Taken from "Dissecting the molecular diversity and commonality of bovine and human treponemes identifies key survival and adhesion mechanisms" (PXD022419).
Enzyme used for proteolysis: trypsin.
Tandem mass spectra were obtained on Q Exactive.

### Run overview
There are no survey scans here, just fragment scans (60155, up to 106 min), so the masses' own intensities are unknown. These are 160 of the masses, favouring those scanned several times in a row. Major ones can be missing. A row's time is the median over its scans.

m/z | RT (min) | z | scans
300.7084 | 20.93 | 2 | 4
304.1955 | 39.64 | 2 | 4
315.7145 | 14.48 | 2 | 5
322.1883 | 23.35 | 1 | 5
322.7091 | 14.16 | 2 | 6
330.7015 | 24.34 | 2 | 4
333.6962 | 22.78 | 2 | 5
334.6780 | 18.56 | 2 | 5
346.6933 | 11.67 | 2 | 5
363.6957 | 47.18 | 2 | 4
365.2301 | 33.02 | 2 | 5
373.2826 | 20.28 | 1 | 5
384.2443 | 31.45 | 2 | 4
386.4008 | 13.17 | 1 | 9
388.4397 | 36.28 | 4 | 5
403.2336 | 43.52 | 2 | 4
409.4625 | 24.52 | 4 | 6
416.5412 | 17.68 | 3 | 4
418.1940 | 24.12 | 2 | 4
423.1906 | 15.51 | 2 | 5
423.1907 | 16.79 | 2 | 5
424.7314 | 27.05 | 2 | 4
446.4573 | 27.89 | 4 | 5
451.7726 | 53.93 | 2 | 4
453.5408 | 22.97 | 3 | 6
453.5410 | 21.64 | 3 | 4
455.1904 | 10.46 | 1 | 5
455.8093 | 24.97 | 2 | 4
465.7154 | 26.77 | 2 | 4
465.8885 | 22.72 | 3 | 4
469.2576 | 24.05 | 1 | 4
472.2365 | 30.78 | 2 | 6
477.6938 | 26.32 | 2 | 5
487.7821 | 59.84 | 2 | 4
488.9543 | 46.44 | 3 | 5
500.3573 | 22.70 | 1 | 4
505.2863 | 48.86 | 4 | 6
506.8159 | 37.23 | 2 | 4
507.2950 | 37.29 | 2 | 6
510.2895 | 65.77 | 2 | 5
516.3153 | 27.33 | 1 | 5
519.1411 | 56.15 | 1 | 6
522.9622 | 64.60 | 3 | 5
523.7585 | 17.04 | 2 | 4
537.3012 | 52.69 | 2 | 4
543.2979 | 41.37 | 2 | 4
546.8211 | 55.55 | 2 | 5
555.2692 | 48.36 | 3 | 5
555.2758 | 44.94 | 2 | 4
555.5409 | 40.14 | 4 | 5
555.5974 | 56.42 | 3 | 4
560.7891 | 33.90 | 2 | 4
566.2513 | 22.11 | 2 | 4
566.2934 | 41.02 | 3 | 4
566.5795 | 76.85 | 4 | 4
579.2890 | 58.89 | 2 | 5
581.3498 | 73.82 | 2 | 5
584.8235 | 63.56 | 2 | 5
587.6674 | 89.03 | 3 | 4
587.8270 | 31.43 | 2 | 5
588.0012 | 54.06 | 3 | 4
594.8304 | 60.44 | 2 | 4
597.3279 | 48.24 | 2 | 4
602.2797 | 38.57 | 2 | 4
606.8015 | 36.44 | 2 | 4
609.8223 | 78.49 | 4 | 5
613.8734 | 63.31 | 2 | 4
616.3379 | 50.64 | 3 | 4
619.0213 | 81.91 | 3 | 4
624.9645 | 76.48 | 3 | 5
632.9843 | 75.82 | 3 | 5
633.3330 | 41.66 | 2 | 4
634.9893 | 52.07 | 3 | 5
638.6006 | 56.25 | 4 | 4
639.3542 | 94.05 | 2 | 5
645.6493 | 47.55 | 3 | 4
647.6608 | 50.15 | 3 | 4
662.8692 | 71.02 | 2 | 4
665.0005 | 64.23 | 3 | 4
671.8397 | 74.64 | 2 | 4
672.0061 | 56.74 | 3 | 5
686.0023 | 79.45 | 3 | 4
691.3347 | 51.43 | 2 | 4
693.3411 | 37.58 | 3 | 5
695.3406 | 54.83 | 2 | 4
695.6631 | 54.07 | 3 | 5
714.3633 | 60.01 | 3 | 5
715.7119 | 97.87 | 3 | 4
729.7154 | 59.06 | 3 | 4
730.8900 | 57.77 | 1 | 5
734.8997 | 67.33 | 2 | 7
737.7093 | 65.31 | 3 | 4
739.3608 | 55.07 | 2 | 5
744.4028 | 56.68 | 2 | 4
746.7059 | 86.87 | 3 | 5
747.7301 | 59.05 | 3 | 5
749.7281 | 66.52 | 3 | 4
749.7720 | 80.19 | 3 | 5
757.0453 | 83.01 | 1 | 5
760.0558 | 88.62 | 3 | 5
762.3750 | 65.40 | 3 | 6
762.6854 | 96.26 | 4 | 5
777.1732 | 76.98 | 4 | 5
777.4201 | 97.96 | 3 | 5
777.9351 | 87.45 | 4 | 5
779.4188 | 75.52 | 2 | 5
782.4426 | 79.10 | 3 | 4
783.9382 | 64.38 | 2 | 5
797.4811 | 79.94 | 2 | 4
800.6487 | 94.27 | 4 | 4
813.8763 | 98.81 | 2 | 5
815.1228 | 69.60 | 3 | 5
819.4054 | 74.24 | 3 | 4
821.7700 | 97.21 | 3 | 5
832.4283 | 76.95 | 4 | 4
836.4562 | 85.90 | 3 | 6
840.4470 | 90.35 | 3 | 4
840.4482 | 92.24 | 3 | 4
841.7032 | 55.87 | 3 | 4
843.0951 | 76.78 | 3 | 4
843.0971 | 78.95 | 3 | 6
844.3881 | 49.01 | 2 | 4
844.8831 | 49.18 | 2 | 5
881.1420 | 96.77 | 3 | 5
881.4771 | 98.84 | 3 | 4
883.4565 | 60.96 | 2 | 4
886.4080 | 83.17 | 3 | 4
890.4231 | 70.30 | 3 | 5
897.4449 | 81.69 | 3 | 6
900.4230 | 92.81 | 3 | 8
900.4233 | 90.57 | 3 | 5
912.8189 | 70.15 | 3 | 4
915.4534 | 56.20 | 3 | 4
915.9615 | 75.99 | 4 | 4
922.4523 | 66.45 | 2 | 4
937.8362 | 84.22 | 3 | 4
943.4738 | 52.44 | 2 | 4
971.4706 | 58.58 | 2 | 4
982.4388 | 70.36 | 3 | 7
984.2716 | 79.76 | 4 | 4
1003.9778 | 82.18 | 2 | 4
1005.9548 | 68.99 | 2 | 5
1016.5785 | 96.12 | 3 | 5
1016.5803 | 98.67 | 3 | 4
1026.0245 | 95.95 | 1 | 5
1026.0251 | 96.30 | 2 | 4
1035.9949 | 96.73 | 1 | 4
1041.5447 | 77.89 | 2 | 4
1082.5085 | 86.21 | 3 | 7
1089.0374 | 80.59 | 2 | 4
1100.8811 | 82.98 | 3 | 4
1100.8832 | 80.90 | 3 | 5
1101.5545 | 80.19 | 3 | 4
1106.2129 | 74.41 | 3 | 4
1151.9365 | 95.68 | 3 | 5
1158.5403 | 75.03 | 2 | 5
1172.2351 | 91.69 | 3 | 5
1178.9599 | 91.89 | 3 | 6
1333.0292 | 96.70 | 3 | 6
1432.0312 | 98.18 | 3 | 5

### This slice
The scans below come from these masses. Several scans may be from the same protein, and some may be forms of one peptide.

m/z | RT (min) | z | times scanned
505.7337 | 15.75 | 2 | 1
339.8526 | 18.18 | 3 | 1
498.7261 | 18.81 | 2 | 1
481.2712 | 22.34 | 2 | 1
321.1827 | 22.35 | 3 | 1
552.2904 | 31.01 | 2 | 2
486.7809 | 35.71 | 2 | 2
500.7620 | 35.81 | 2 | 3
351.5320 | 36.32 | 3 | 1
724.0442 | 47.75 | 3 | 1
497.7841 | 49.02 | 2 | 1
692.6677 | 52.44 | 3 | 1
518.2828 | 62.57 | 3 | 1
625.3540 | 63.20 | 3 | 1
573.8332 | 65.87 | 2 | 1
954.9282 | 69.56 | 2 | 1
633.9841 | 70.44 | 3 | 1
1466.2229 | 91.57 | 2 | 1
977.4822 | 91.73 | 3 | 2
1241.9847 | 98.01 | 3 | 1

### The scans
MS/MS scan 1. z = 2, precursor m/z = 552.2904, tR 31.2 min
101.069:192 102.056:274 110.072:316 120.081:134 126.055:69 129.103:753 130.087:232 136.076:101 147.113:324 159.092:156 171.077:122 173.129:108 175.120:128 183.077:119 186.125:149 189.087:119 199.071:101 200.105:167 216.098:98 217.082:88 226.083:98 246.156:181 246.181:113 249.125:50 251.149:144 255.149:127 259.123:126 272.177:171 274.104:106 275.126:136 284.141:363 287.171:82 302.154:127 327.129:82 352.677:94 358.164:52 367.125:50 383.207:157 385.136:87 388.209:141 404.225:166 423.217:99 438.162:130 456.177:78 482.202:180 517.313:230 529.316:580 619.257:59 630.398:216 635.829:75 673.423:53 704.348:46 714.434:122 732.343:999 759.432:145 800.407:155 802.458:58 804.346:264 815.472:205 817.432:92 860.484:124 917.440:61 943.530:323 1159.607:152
Match: ENTELLTQR
Est. probability: 99%
Close rivals: none in contention
Source protein: Aldehyde dehydrogenase (ywdH, A0A0B7GU60, Treponema phagedenis)
Peak assignments: y(1) (175.120) | y(3) (404.225) | y(4) (517.313) | y(5) (630.398) | y(6) (759.432) | y(7) (860.484) | b(2)-H2O (226.083) | b(3)-H2O (327.129) | b(4)-H2O (456.177) | a(1) (102.056) | a(2) (216.098)
Likely interfering peptide: IHHTNEIAQSEGATGKPWVK, 4+, precursor 551.54. Ions: y(1) (147.113) | y(2) (246.181) | b(2) (251.149) | b(3) (388.209) | y(4) (529.316) | y(6) (714.434) | b(6) (732.343) | y(11) (1159.607)

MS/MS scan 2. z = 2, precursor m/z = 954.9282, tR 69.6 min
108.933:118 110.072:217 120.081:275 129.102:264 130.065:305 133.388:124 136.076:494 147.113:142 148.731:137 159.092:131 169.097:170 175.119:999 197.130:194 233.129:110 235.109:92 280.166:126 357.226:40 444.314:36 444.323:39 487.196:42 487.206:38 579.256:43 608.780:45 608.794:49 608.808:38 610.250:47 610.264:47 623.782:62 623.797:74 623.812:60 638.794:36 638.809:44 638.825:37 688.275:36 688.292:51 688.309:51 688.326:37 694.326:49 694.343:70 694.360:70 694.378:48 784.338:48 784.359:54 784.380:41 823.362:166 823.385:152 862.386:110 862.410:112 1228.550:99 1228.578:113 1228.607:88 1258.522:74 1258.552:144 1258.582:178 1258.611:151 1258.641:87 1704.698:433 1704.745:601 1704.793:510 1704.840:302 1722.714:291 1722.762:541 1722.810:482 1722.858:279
Match: no reliable match

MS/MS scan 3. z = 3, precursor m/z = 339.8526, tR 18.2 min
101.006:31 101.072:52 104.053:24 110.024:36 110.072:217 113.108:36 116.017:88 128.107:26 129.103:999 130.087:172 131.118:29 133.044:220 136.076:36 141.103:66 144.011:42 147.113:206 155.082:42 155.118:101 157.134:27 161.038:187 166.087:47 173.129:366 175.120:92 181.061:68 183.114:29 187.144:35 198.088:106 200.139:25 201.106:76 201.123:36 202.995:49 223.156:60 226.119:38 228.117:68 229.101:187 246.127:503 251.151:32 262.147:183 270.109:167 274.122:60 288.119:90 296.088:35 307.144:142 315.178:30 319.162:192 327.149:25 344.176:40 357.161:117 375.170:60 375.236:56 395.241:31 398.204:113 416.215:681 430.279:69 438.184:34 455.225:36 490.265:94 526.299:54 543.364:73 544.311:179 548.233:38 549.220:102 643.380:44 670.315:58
Match: C[+57.0215]ITVKPGDK
Est. probability: 99%
Close rivals: none in contention
Source protein: L-ascorbate 6-phosphate lactonase (ulaG, A0A0B7GSZ2, Treponema phagedenis)
Peak assignments: y(1) (147.113) | y(3) (319.162) | y(4) (416.215) | y(5) (544.311) | y(6) (643.380) | b(2) (274.122) | b(3) (375.170) | y(1)-H2O (129.103) | y(1)-NH3 (130.087) | y(4)-H2O (398.204) | y(5)-H2O (526.299) | b(3)-H2O (357.161) | a(1) (133.044) | a(2) (246.127) | PGD internal (270.109)

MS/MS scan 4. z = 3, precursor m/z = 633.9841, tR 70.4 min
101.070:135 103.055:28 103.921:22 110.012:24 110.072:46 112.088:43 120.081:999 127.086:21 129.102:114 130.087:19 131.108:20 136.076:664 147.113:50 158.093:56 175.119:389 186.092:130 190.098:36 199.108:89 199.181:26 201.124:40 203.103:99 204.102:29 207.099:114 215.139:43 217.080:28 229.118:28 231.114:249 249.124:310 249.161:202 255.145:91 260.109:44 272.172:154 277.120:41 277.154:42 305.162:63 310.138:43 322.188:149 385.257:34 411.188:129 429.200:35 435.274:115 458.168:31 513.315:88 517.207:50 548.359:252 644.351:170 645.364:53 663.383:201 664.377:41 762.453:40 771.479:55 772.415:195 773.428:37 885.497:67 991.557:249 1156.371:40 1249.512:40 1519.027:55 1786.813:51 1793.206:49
Match: EFFPTETYLQMQLPR
Est. probability: 99%
Close rivals: none in contention
Source protein: Aldehyde dehydrogenase (ywdH, A0A0B7GU60, Treponema phagedenis)
Peak assignments: y(1) (175.119) | y(2) (272.172) | y(3) (385.257) | y(4) (513.315) | y(5) (644.351) | y(6) (772.415) | y(7) (885.497) | b(2) (277.120) | y(1)-NH3 (158.093) | y(2)-NH3 (255.145) | a(2) (249.124) | PT internal (199.108) | YL-CO internal (249.161) | QM internal (260.109) | YL internal (277.154) | PTET internal (429.200) | immonium Q (101.070) | immonium R-NH3 (112.088) | immonium F (120.081) | immonium Y (136.076)

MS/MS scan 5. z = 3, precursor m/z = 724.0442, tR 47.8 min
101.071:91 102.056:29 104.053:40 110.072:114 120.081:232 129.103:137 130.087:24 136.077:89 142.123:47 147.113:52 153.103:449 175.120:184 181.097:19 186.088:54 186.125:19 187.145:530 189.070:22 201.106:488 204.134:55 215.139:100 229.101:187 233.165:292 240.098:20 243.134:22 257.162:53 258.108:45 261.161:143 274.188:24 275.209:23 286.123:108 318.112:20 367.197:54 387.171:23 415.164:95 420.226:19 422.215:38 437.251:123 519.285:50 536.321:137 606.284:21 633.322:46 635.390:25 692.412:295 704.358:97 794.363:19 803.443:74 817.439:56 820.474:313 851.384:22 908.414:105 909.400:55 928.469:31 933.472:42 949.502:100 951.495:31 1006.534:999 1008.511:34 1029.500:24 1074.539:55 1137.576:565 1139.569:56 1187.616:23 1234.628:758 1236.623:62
Match: LSNLLHDGTLVVGGSTETNSR
Est. probability: 90%
Close rivals: none in contention
Source protein: Aldehyde dehydrogenase (ywdH, A0A0B7GU60, Treponema phagedenis)
Peak assignments: y(1) (175.120) | y(5) (606.284) | y(7) (794.363) | y(8) (851.384) | y(9) (908.414) | y(18) 2+ (928.469) | b(9) (951.495) | b(9)-H2O (933.472) | immonium E (102.056) | immonium H (110.072)
Likely interfering peptide: TLPMGEQGVVYVR, 2+, precursor 724.88. Ions: b(2) (215.139) | y(2) (274.188) | y(3) (437.251) | y(4) (536.321) | y(5) (635.390) | y(6) (692.412) | y(9) (1006.534) | y(10) (1137.576) | y(11) (1234.628)

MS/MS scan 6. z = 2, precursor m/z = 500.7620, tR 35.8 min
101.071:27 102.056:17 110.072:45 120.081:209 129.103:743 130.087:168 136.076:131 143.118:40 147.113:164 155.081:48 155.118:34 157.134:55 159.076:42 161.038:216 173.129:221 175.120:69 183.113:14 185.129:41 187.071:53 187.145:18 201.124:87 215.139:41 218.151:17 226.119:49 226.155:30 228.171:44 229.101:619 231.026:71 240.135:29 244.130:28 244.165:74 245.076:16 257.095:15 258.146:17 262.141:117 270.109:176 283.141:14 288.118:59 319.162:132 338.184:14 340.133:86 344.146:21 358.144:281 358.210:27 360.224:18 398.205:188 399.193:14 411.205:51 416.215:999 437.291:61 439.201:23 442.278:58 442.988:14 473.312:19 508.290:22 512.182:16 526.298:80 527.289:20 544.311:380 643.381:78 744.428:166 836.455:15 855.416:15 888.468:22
Against scan 3, this peptide measures about 17.03 Da lighter. Shared peaks include scan 3's y(1), y(3), y(4), y(5) and y(6). Moved by the same mass: scan 3's b(2) to 257.095, b(3) to 358.144.
Match: C[+39.9949]ITVKPGDK
Est. probability: 75%
Close rivals: other (25%)
Source protein: L-ascorbate 6-phosphate lactonase (ulaG, A0A0B7GSZ2, Treponema phagedenis), if the peptide is right
Peak assignments: y(1) (147.113) | y(2) (262.141) | y(3) (319.162) | y(4) (416.215) | y(5) (544.311) | y(6) (643.381) | y(7) (744.428) | b(2) (257.095) | b(3) (358.144) | y(1)-H2O (129.103) | y(1)-NH3 (130.087) | y(2)-H2O (244.130) | y(4)-H2O (398.205) | y(4)-NH3 (399.193) | y(5)-H2O (526.298) | y(5)-NH3 (527.289) | b(3)-H2O (340.133) | b(4)-H2O (439.201) | a(2) (229.101) | PG internal (155.081) | TV-CO internal (173.129) | TV-H2O internal (183.113) | IT-CO internal (187.145) | TV internal (201.124) | IT internal (215.139) | KP internal (226.155) | VK internal (228.171) | PGD internal (270.109)

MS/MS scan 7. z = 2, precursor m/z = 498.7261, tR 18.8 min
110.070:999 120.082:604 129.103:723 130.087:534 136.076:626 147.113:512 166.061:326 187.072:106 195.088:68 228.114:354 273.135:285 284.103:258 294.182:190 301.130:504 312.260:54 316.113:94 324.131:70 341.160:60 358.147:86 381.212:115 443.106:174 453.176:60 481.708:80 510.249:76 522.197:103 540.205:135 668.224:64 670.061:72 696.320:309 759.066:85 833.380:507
Match: YHGEESFK
Est. probability: 99%
Close rivals: none in contention
Source protein: Aldehyde dehydrogenase (ywdH, A0A0B7GU60, Treponema phagedenis)
Peak assignments: y(1) (147.113) | y(2) (294.182) | y(3) (381.212) | y(6) (696.320) | y(7) (833.380) | b(2) (301.130) | b(3) (358.147) | y(1)-H2O (129.103) | y(1)-NH3 (130.087) | a(2) (273.135) | GE internal (187.072) | HG internal (195.088) | GEE internal (316.113) | HGE internal (324.131) | HGEE internal (453.176) | immonium H (110.070) | immonium F (120.082) | immonium Y (136.076)

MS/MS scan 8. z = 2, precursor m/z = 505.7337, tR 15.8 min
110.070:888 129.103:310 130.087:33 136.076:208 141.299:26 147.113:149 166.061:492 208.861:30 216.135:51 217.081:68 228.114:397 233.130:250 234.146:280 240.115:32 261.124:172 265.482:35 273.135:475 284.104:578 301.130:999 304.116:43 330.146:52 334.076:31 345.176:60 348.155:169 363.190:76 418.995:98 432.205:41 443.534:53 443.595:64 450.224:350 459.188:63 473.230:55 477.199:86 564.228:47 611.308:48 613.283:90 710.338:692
Match: YHPYSESK
Est. probability: 99%
Close rivals: none in contention
Source protein: Aldehyde dehydrogenase (ywdH, A0A0B7GU60, Treponema phagedenis)
Peak assignments: y(1) (147.113) | y(2) (234.146) | y(3) (363.190) | y(4) (450.224) | y(5) (613.283) | y(6) (710.338) | b(2) (301.130) | y(1)-H2O (129.103) | y(1)-NH3 (130.087) | y(2)-H2O (216.135) | y(3)-H2O (345.176) | y(4)-H2O (432.205) | a(2) (273.135) | SE internal (217.081) | PY-CO internal (233.130) | PY internal (261.124) | SES internal (304.116) | PYS-H2O internal (330.146) | PYS internal (348.155) | PYSE internal (477.199) | PYSES internal (564.228) | immonium H (110.070) | immonium Y (136.076)

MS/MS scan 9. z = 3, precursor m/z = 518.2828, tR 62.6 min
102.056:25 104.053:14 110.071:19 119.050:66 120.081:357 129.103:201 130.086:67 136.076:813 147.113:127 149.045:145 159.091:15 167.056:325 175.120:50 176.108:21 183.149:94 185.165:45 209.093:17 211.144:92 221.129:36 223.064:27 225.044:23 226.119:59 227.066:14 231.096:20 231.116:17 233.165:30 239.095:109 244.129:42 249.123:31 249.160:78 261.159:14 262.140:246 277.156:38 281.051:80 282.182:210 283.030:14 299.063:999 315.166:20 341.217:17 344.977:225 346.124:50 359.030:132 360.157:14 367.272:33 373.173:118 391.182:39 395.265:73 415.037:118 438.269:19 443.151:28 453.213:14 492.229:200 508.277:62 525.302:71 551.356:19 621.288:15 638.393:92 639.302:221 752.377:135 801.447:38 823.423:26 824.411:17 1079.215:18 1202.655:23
Match: DKPLALYLFTEDK
Est. probability: 99%
Close rivals: none in contention
Source protein: Aldehyde dehydrogenase (ywdH, A0A0B7GU60, Treponema phagedenis)
Peak assignments: y(1) (147.113) | y(2) (262.140) | y(3) (391.182) | y(4) (492.229) | y(5) (639.302) | y(6) (752.377) | b(2) (244.129) | b(5) (525.302) | b(6) (638.393) | b(7) (801.447) | y(1)-H2O (129.103) | y(1)-NH3 (130.086) | y(3)-H2O (373.173) | y(5)-H2O (621.288) | b(2)-H2O (226.119) | b(5)-NH3 (508.277) | PL-CO internal (183.149) | PL internal (211.144) | FT-CO internal (221.129) | TE internal (231.096) | LF-CO internal (233.165) | FT internal (249.123) | LY-CO internal (249.160) | LF internal (261.159) | LY internal (277.156) | PLA internal (282.182) | TED internal (346.124) | PLAL internal (395.265) | immonium E (102.056) | immonium F (120.081) | immonium Y (136.076)

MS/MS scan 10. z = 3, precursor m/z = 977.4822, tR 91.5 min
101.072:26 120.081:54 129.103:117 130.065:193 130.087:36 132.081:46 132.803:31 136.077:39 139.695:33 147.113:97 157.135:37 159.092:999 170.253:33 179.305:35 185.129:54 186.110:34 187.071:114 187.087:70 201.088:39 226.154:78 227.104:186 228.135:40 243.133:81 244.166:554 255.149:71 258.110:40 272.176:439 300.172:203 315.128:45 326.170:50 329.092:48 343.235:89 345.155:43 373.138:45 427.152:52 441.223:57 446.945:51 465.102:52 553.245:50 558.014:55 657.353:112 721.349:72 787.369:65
Match: WILETFPEWGTWLNEEIEGEQVPK
Est. probability: 60%
Close rivals: other (40%)
Source protein: L-ascorbate 6-phosphate lactonase (ulaG, A0A0B7GSZ2, Treponema phagedenis), if the peptide is right
Peak assignments: y(1) (147.113) | y(2) (244.166) | y(3) (343.235) | y(6) (657.353) | b(2) (300.172) | y(1)-H2O (129.103) | y(1)-NH3 (130.087) | y(2)-H2O (226.154) | a(2) (272.176) | EG internal (187.071) | PE internal (227.104) | LN internal (228.135) | LE internal (243.133) | EQ internal (258.110) | WGT internal (345.155) | NEE internal (373.138) | immonium Q (101.072) | immonium F (120.081) | immonium W (159.092)

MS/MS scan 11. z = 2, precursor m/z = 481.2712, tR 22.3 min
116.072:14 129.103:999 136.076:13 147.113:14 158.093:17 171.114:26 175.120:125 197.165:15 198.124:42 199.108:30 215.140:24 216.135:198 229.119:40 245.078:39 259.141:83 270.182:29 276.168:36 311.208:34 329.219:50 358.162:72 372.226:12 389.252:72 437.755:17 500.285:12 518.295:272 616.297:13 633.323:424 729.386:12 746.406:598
Match: SKIDEITR
Est. probability: 99%
Close rivals: none in contention
Source protein: L-ascorbate 6-phosphate lactonase (ulaG, A0A0B7GSZ2, Treponema phagedenis)
Peak assignments: y(1) (175.120) | y(2) (276.168) | y(3) (389.252) | y(4) (518.295) | y(5) (633.323) | y(6) (746.406) | y(7) 2+ (437.755) | b(2) (216.135) | b(3) (329.219) | y(1)-NH3 (158.093) | y(2)-NH3 (259.141) | y(3)-NH3 (372.226) | y(4)-H2O (500.285) | y(5)-NH3 (616.297) | y(6)-NH3 (729.386) | b(2)-H2O (198.124) | b(2)-NH3 (199.108) | b(3)-H2O (311.208) | IT internal (215.140) | ID internal (229.119) | DE internal (245.078) | IDE internal (358.162)

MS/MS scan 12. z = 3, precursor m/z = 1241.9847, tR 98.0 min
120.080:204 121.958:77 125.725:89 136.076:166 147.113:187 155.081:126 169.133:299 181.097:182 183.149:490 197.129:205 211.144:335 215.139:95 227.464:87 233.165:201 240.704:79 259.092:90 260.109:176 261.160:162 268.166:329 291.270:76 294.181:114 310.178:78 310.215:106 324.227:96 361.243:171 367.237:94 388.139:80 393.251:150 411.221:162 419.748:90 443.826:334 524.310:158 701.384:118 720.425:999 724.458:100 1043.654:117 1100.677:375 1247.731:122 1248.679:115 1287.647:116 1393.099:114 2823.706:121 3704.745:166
Match: FIEPTIIEN[+0.9840]IDFDSPIMQEEIFGPILPVITYK as its M+1 isotope
Est. probability: 40%
Close rivals: FIEPTIIENIDFDSPIMQEEIFGPILPVITYK as its M+2 isotope (40%); FIEPTIIENIDFDSPIMQ[+0.9840]EEIFGPILPVITYK as its M+1 isotope (10%)
Source protein: Aldehyde dehydrogenase (ywdH, A0A0B7GU60, Treponema phagedenis)
Peak assignments for the first candidate: y(1) (147.113) | y(2) (310.178) | y(3) (411.221) | y(4) (524.310) | y(6) (720.425) | y(9) (1043.654) | y(10) (1100.677) | y(11) (1247.731) | b(2) (261.160) | b(6) (701.384) | a(2) (233.165) | GPI internal (268.166) | LPV internal (310.215) | PIL internal (324.227) | immonium F (120.080) | immonium Y (136.076)

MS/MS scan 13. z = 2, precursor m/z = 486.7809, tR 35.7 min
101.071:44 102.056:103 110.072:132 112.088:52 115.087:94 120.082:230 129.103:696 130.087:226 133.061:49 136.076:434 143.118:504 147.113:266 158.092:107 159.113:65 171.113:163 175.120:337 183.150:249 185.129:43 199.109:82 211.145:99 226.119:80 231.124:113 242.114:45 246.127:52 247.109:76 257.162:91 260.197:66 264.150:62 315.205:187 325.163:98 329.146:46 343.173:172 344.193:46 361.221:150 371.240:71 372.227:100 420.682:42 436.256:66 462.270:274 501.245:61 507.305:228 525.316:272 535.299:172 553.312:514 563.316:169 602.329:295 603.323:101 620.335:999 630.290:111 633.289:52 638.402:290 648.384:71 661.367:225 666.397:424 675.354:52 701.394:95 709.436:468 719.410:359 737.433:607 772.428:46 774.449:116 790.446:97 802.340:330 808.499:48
Match: TPIAQFPAK
Est. probability: 99%
Close rivals: none in contention
Source protein: Aldehyde dehydrogenase (ywdH, A0A0B7GU60, Treponema phagedenis)
Peak assignments: y(1) (147.113) | y(3) (315.205) | y(4) (462.270) | y(6) (661.367) | y(7) (774.449) | y(8) 2+ (436.256) | b(2) (199.109) | y(1)-H2O (129.103) | y(1)-NH3 (130.087) | a(2) (171.113) | immonium Q (101.071) | immonium F (120.082)
Likely interfering peptide: EGRPIIAVGTTSVR, 3+, precursor 485.95. Ions: y(1) (175.120) | b(3) (343.173) | y(3) (361.221) | b(5) (553.312) | y(5) (563.316) | y(6) (620.335) | b(6) (666.397) | y(7) (719.410) | b(7) (737.433) | y(8) (790.446)

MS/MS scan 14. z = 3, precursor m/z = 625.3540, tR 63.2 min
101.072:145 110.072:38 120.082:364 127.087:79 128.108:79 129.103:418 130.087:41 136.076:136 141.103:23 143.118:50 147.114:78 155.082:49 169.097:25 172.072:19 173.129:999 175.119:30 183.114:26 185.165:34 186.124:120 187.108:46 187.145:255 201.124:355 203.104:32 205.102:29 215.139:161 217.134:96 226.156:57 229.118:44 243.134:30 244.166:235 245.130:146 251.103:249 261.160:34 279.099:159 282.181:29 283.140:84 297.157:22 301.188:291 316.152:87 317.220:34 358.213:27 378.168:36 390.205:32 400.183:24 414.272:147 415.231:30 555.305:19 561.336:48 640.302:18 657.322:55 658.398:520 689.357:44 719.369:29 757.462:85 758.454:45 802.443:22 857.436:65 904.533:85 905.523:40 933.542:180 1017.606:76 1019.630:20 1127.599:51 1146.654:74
Match: TVDINGKEIFVPFIGPK
Est. probability: 99%
Close rivals: none in contention
Source protein: L-ascorbate 6-phosphate lactonase (ulaG, A0A0B7GSZ2, Treponema phagedenis)
Peak assignments: y(1) (147.114) | y(2) (244.166) | y(3) (301.188) | y(4) (414.272) | y(5) (561.336) | y(6) (658.398) | y(7) (757.462) | y(8) (904.533) | y(9) (1017.606) | y(10) (1146.654) | b(2) (201.124) | b(3) (316.152) | b(8) (857.436) | y(1)-H2O (129.103) | y(1)-NH3 (130.087) | y(2)-H2O (226.156) | b(2)-H2O (183.114) | a(2) (173.129) | GP-CO internal (127.087) | GP internal (155.082) | NG internal (172.072) | GK internal (186.124) | EI-CO internal (215.139) | PF-CO internal (217.134) | DI internal (229.118) | EI internal (243.134) | PF internal (245.130) | IF internal (261.160) | PFI internal (358.213) | EIF internal (390.205) | DING internal (400.183) | immonium F (120.082)

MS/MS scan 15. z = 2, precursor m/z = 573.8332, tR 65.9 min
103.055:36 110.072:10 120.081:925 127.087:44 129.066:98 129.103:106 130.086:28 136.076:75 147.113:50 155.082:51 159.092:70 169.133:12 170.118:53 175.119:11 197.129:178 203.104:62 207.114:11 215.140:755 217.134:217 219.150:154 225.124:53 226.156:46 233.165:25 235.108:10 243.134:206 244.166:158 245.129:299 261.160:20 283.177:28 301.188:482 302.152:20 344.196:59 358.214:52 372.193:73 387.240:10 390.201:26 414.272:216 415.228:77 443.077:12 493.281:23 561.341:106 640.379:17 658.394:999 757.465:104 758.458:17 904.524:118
Relative to scan 14, this peptide measures about 727.39 Da lighter. Shared peaks include scan 14's y(1), y(2), y(3), y(4), y(5), y(6), y(7) and y(8).
Match: EIFVPFIGPK
Est. probability: 99%
Close rivals: none in contention
Source protein: L-ascorbate 6-phosphate lactonase (ulaG, A0A0B7GSZ2, Treponema phagedenis)
Peak assignments: y(1) (147.113) | y(2) (244.166) | y(3) (301.188) | y(4) (414.272) | y(5) (561.341) | y(6) (658.394) | y(7) (757.465) | y(8) (904.524) | b(2) (243.134) | b(3) (390.201) | y(1)-H2O (129.103) | y(1)-NH3 (130.086) | y(2)-H2O (226.156) | y(3)-H2O (283.177) | b(2)-H2O (225.124) | b(3)-H2O (372.193) | a(2) (215.140) | GP-CO internal (127.087) | GP internal (155.082) | VP-CO internal (169.133) | VP internal (197.129) | PF-CO internal (217.134) | IF-CO internal (233.165) | PF internal (245.129) | IF internal (261.160) | FVP internal (344.196) | PFI internal (358.214) | immonium F (120.081)

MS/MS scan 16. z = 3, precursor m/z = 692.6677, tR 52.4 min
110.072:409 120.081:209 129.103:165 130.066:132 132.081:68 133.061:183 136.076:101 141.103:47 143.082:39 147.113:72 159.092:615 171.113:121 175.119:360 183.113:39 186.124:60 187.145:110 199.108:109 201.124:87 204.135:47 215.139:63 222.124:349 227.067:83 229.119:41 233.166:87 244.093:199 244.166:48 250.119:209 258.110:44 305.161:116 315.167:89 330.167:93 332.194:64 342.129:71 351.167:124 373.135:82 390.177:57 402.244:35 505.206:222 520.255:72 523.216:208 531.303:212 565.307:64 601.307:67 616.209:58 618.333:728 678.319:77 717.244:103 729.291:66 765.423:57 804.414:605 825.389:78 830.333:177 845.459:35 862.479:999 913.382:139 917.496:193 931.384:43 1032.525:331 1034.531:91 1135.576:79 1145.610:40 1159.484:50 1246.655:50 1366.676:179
Match: TPEDC[+57.0215]NITIDLWSGNGKR
Est. probability: 99%
Close rivals: none in contention
Source protein: L-ascorbate 6-phosphate lactonase (ulaG, A0A0B7GSZ2, Treponema phagedenis)
Peak assignments: y(1) (175.119) | y(5) (531.303) | y(6) (618.333) | y(7) (804.414) | y(8) (917.496) | y(9) (1032.525) | y(10) (1145.610) | y(11) (1246.655) | b(2) (199.108) | b(7) (830.333) | b(8) (931.384) | y(6)-NH3 (601.307) | b(8)-H2O (913.382) | a(2) (171.113) | GK internal (186.124) | IT-CO internal (187.145) | ID-CO internal (201.124) | IT internal (215.139) | ID internal (229.119) | TID internal (330.167) | PED internal (342.129) | PEDC[+57.0215]N internal (616.209) | PEDC[+57.0215]NI internal (729.291) | immonium W (159.092)

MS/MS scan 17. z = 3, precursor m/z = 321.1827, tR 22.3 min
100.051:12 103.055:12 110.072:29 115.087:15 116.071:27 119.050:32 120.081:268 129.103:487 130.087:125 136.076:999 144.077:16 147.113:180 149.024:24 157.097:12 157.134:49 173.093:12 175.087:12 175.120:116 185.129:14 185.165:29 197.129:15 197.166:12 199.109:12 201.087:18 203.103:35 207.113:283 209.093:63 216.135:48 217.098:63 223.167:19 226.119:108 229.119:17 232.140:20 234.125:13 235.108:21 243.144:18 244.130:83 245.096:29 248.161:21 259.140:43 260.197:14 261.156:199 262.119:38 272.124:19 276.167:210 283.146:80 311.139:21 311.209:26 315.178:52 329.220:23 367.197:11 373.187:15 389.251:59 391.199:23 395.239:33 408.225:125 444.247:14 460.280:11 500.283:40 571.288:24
The same neutral mass as scan 11, at another charge and at about the same time. Recurring here: that scan's b(2), b(3), y(1), y(2) and y(3).
Match: SKIDEITR
Est. probability: 90%
Close rivals: none in contention
Source protein: L-ascorbate 6-phosphate lactonase (ulaG, A0A0B7GSZ2, Treponema phagedenis)
Peak assignments: y(1) (175.120) | y(2) (276.167) | y(3) (389.251) | b(2) (216.135) | b(3) (329.220) | b(4) (444.247) | y(2)-NH3 (259.140) | y(4)-H2O (500.283) | b(2)-NH3 (199.109) | b(3)-H2O (311.209) | prec-H2O 3+ (315.178)

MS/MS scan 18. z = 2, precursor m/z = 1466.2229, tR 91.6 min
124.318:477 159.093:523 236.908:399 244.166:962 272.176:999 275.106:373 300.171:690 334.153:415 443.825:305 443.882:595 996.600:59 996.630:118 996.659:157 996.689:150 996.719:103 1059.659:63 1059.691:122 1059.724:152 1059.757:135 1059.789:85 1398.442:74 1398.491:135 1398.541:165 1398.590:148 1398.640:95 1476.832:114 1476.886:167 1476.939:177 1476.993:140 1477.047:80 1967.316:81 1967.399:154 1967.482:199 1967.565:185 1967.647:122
Match: unknown

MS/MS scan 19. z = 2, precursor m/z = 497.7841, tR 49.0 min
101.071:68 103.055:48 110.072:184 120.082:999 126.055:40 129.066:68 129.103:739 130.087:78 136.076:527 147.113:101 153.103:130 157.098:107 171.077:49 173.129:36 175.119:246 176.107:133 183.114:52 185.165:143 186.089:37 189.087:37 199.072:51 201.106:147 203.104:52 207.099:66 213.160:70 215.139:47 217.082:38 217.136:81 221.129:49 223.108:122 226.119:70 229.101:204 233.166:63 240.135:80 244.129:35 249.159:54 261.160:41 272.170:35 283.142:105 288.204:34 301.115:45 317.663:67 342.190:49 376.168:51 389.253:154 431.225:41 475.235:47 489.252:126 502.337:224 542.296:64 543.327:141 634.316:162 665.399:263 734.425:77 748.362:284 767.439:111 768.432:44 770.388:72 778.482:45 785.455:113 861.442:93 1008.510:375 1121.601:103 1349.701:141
Match: ESIYLTLR
Est. probability: 99%
Close rivals: none in contention
Source protein: DUF4868 domain-containing protein (FUT82_10100, A0AAE6M8X6, Treponema phagedenis)
Peak assignments: y(1) (175.119) | y(2) (288.204) | y(3) (389.253) | y(4) (502.337) | y(5) (665.399) | y(6) (778.482) | b(2) (217.082) | b(2)-H2O (199.072) | a(2) (189.087) | immonium Y (136.076)
Likely interfering peptide: VGAGDKIPMIFLNHGQHR, 4+, precursor 498.27. Ions: b(2) (157.098) | y(5) (634.316) | y(6) (748.362) | y(7) (861.442) | y(8) (1008.510) | y(9) (1121.601)

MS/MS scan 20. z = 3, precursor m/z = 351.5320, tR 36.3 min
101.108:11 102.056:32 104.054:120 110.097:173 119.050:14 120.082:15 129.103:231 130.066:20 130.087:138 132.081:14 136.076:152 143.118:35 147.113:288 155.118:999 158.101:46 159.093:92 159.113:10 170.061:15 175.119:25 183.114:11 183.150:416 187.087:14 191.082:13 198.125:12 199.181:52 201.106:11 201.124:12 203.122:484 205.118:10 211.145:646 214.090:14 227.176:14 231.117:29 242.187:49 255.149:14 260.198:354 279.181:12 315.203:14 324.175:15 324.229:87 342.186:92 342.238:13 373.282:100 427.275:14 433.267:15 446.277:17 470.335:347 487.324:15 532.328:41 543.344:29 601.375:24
Match: KSVEYWLK
Est. probability: 90%
Close rivals: none in contention
Source protein: L-ascorbate 6-phosphate lactonase (ulaG, A0A0B7GSZ2, Treponema phagedenis)
Peak assignments: y(1) (147.113) | y(2) (260.198) | y(3) (446.277) | b(3) (315.203) | y(1)-H2O (129.103) | y(1)-NH3 (130.087) | y(2)-H2O (242.187) | b(2)-H2O (198.125) | a(1) (101.108) | immonium E (102.056) | immonium Y (136.076) | immonium W (159.093)

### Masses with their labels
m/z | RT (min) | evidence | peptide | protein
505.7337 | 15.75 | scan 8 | YHPYSESK | ywdH
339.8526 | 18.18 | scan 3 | C[+57.0215]ITVKPGDK | ulaG
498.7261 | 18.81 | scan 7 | YHGEESFK | ywdH
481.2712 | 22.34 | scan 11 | SKIDEITR | ulaG
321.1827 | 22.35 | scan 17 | SKIDEITR | ulaG
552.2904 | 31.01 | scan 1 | ENTELLTQR | ywdH
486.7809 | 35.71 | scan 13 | TPIAQFPAK | ywdH
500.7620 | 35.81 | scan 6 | C[+39.9949]ITVKPGDK (uncertain) | ulaG, if the peptide is right
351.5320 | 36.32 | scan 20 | KSVEYWLK | ulaG
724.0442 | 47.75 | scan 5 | LSNLLHDGTLVVGGSTETNSR | ywdH
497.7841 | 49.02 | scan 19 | ESIYLTLR | DUF4868 domain-containing protein (A0AAE6M8X6)
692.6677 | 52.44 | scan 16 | TPEDC[+57.0215]NITIDLWSGNGKR | ulaG
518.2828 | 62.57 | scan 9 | DKPLALYLFTEDK | ywdH
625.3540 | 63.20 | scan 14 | TVDINGKEIFVPFIGPK | ulaG
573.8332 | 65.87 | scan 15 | EIFVPFIGPK | ulaG
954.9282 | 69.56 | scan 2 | unlabelled | -
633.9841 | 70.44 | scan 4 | EFFPTETYLQMQLPR | ywdH
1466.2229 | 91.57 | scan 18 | unlabelled | -
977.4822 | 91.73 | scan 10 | WILETFPEWGTWLNEEIEGEQVPK (uncertain) | ulaG, if the peptide is right
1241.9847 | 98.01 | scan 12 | FIEPTIIEN[+0.9840]IDFDSPIMQEEIFGPILPVITYK as its M+1 isotope (uncertain) | ywdH

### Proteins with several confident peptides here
- Scans 1, 4, 5, 7, 8, 9, 12 and 13: 8 peptides of Aldehyde dehydrogenase (ywdH, A0A0B7GU60, Treponema phagedenis). These scans cover residues 90-98, 173-181, 271-285, 295-347, 360-372, 414-421 and 442-449 of its 457 residues.
- Scans 3, 11, 14, 15, 16, 17 and 20: 6 peptides of L-ascorbate 6-phosphate lactonase (ulaG, A0A0B7GSZ2, Treponema phagedenis). These scans cover residues 2-9, 52-69, 138-162 and 170-178 of its 367 residues. Scans 6 and 10 may belong here too.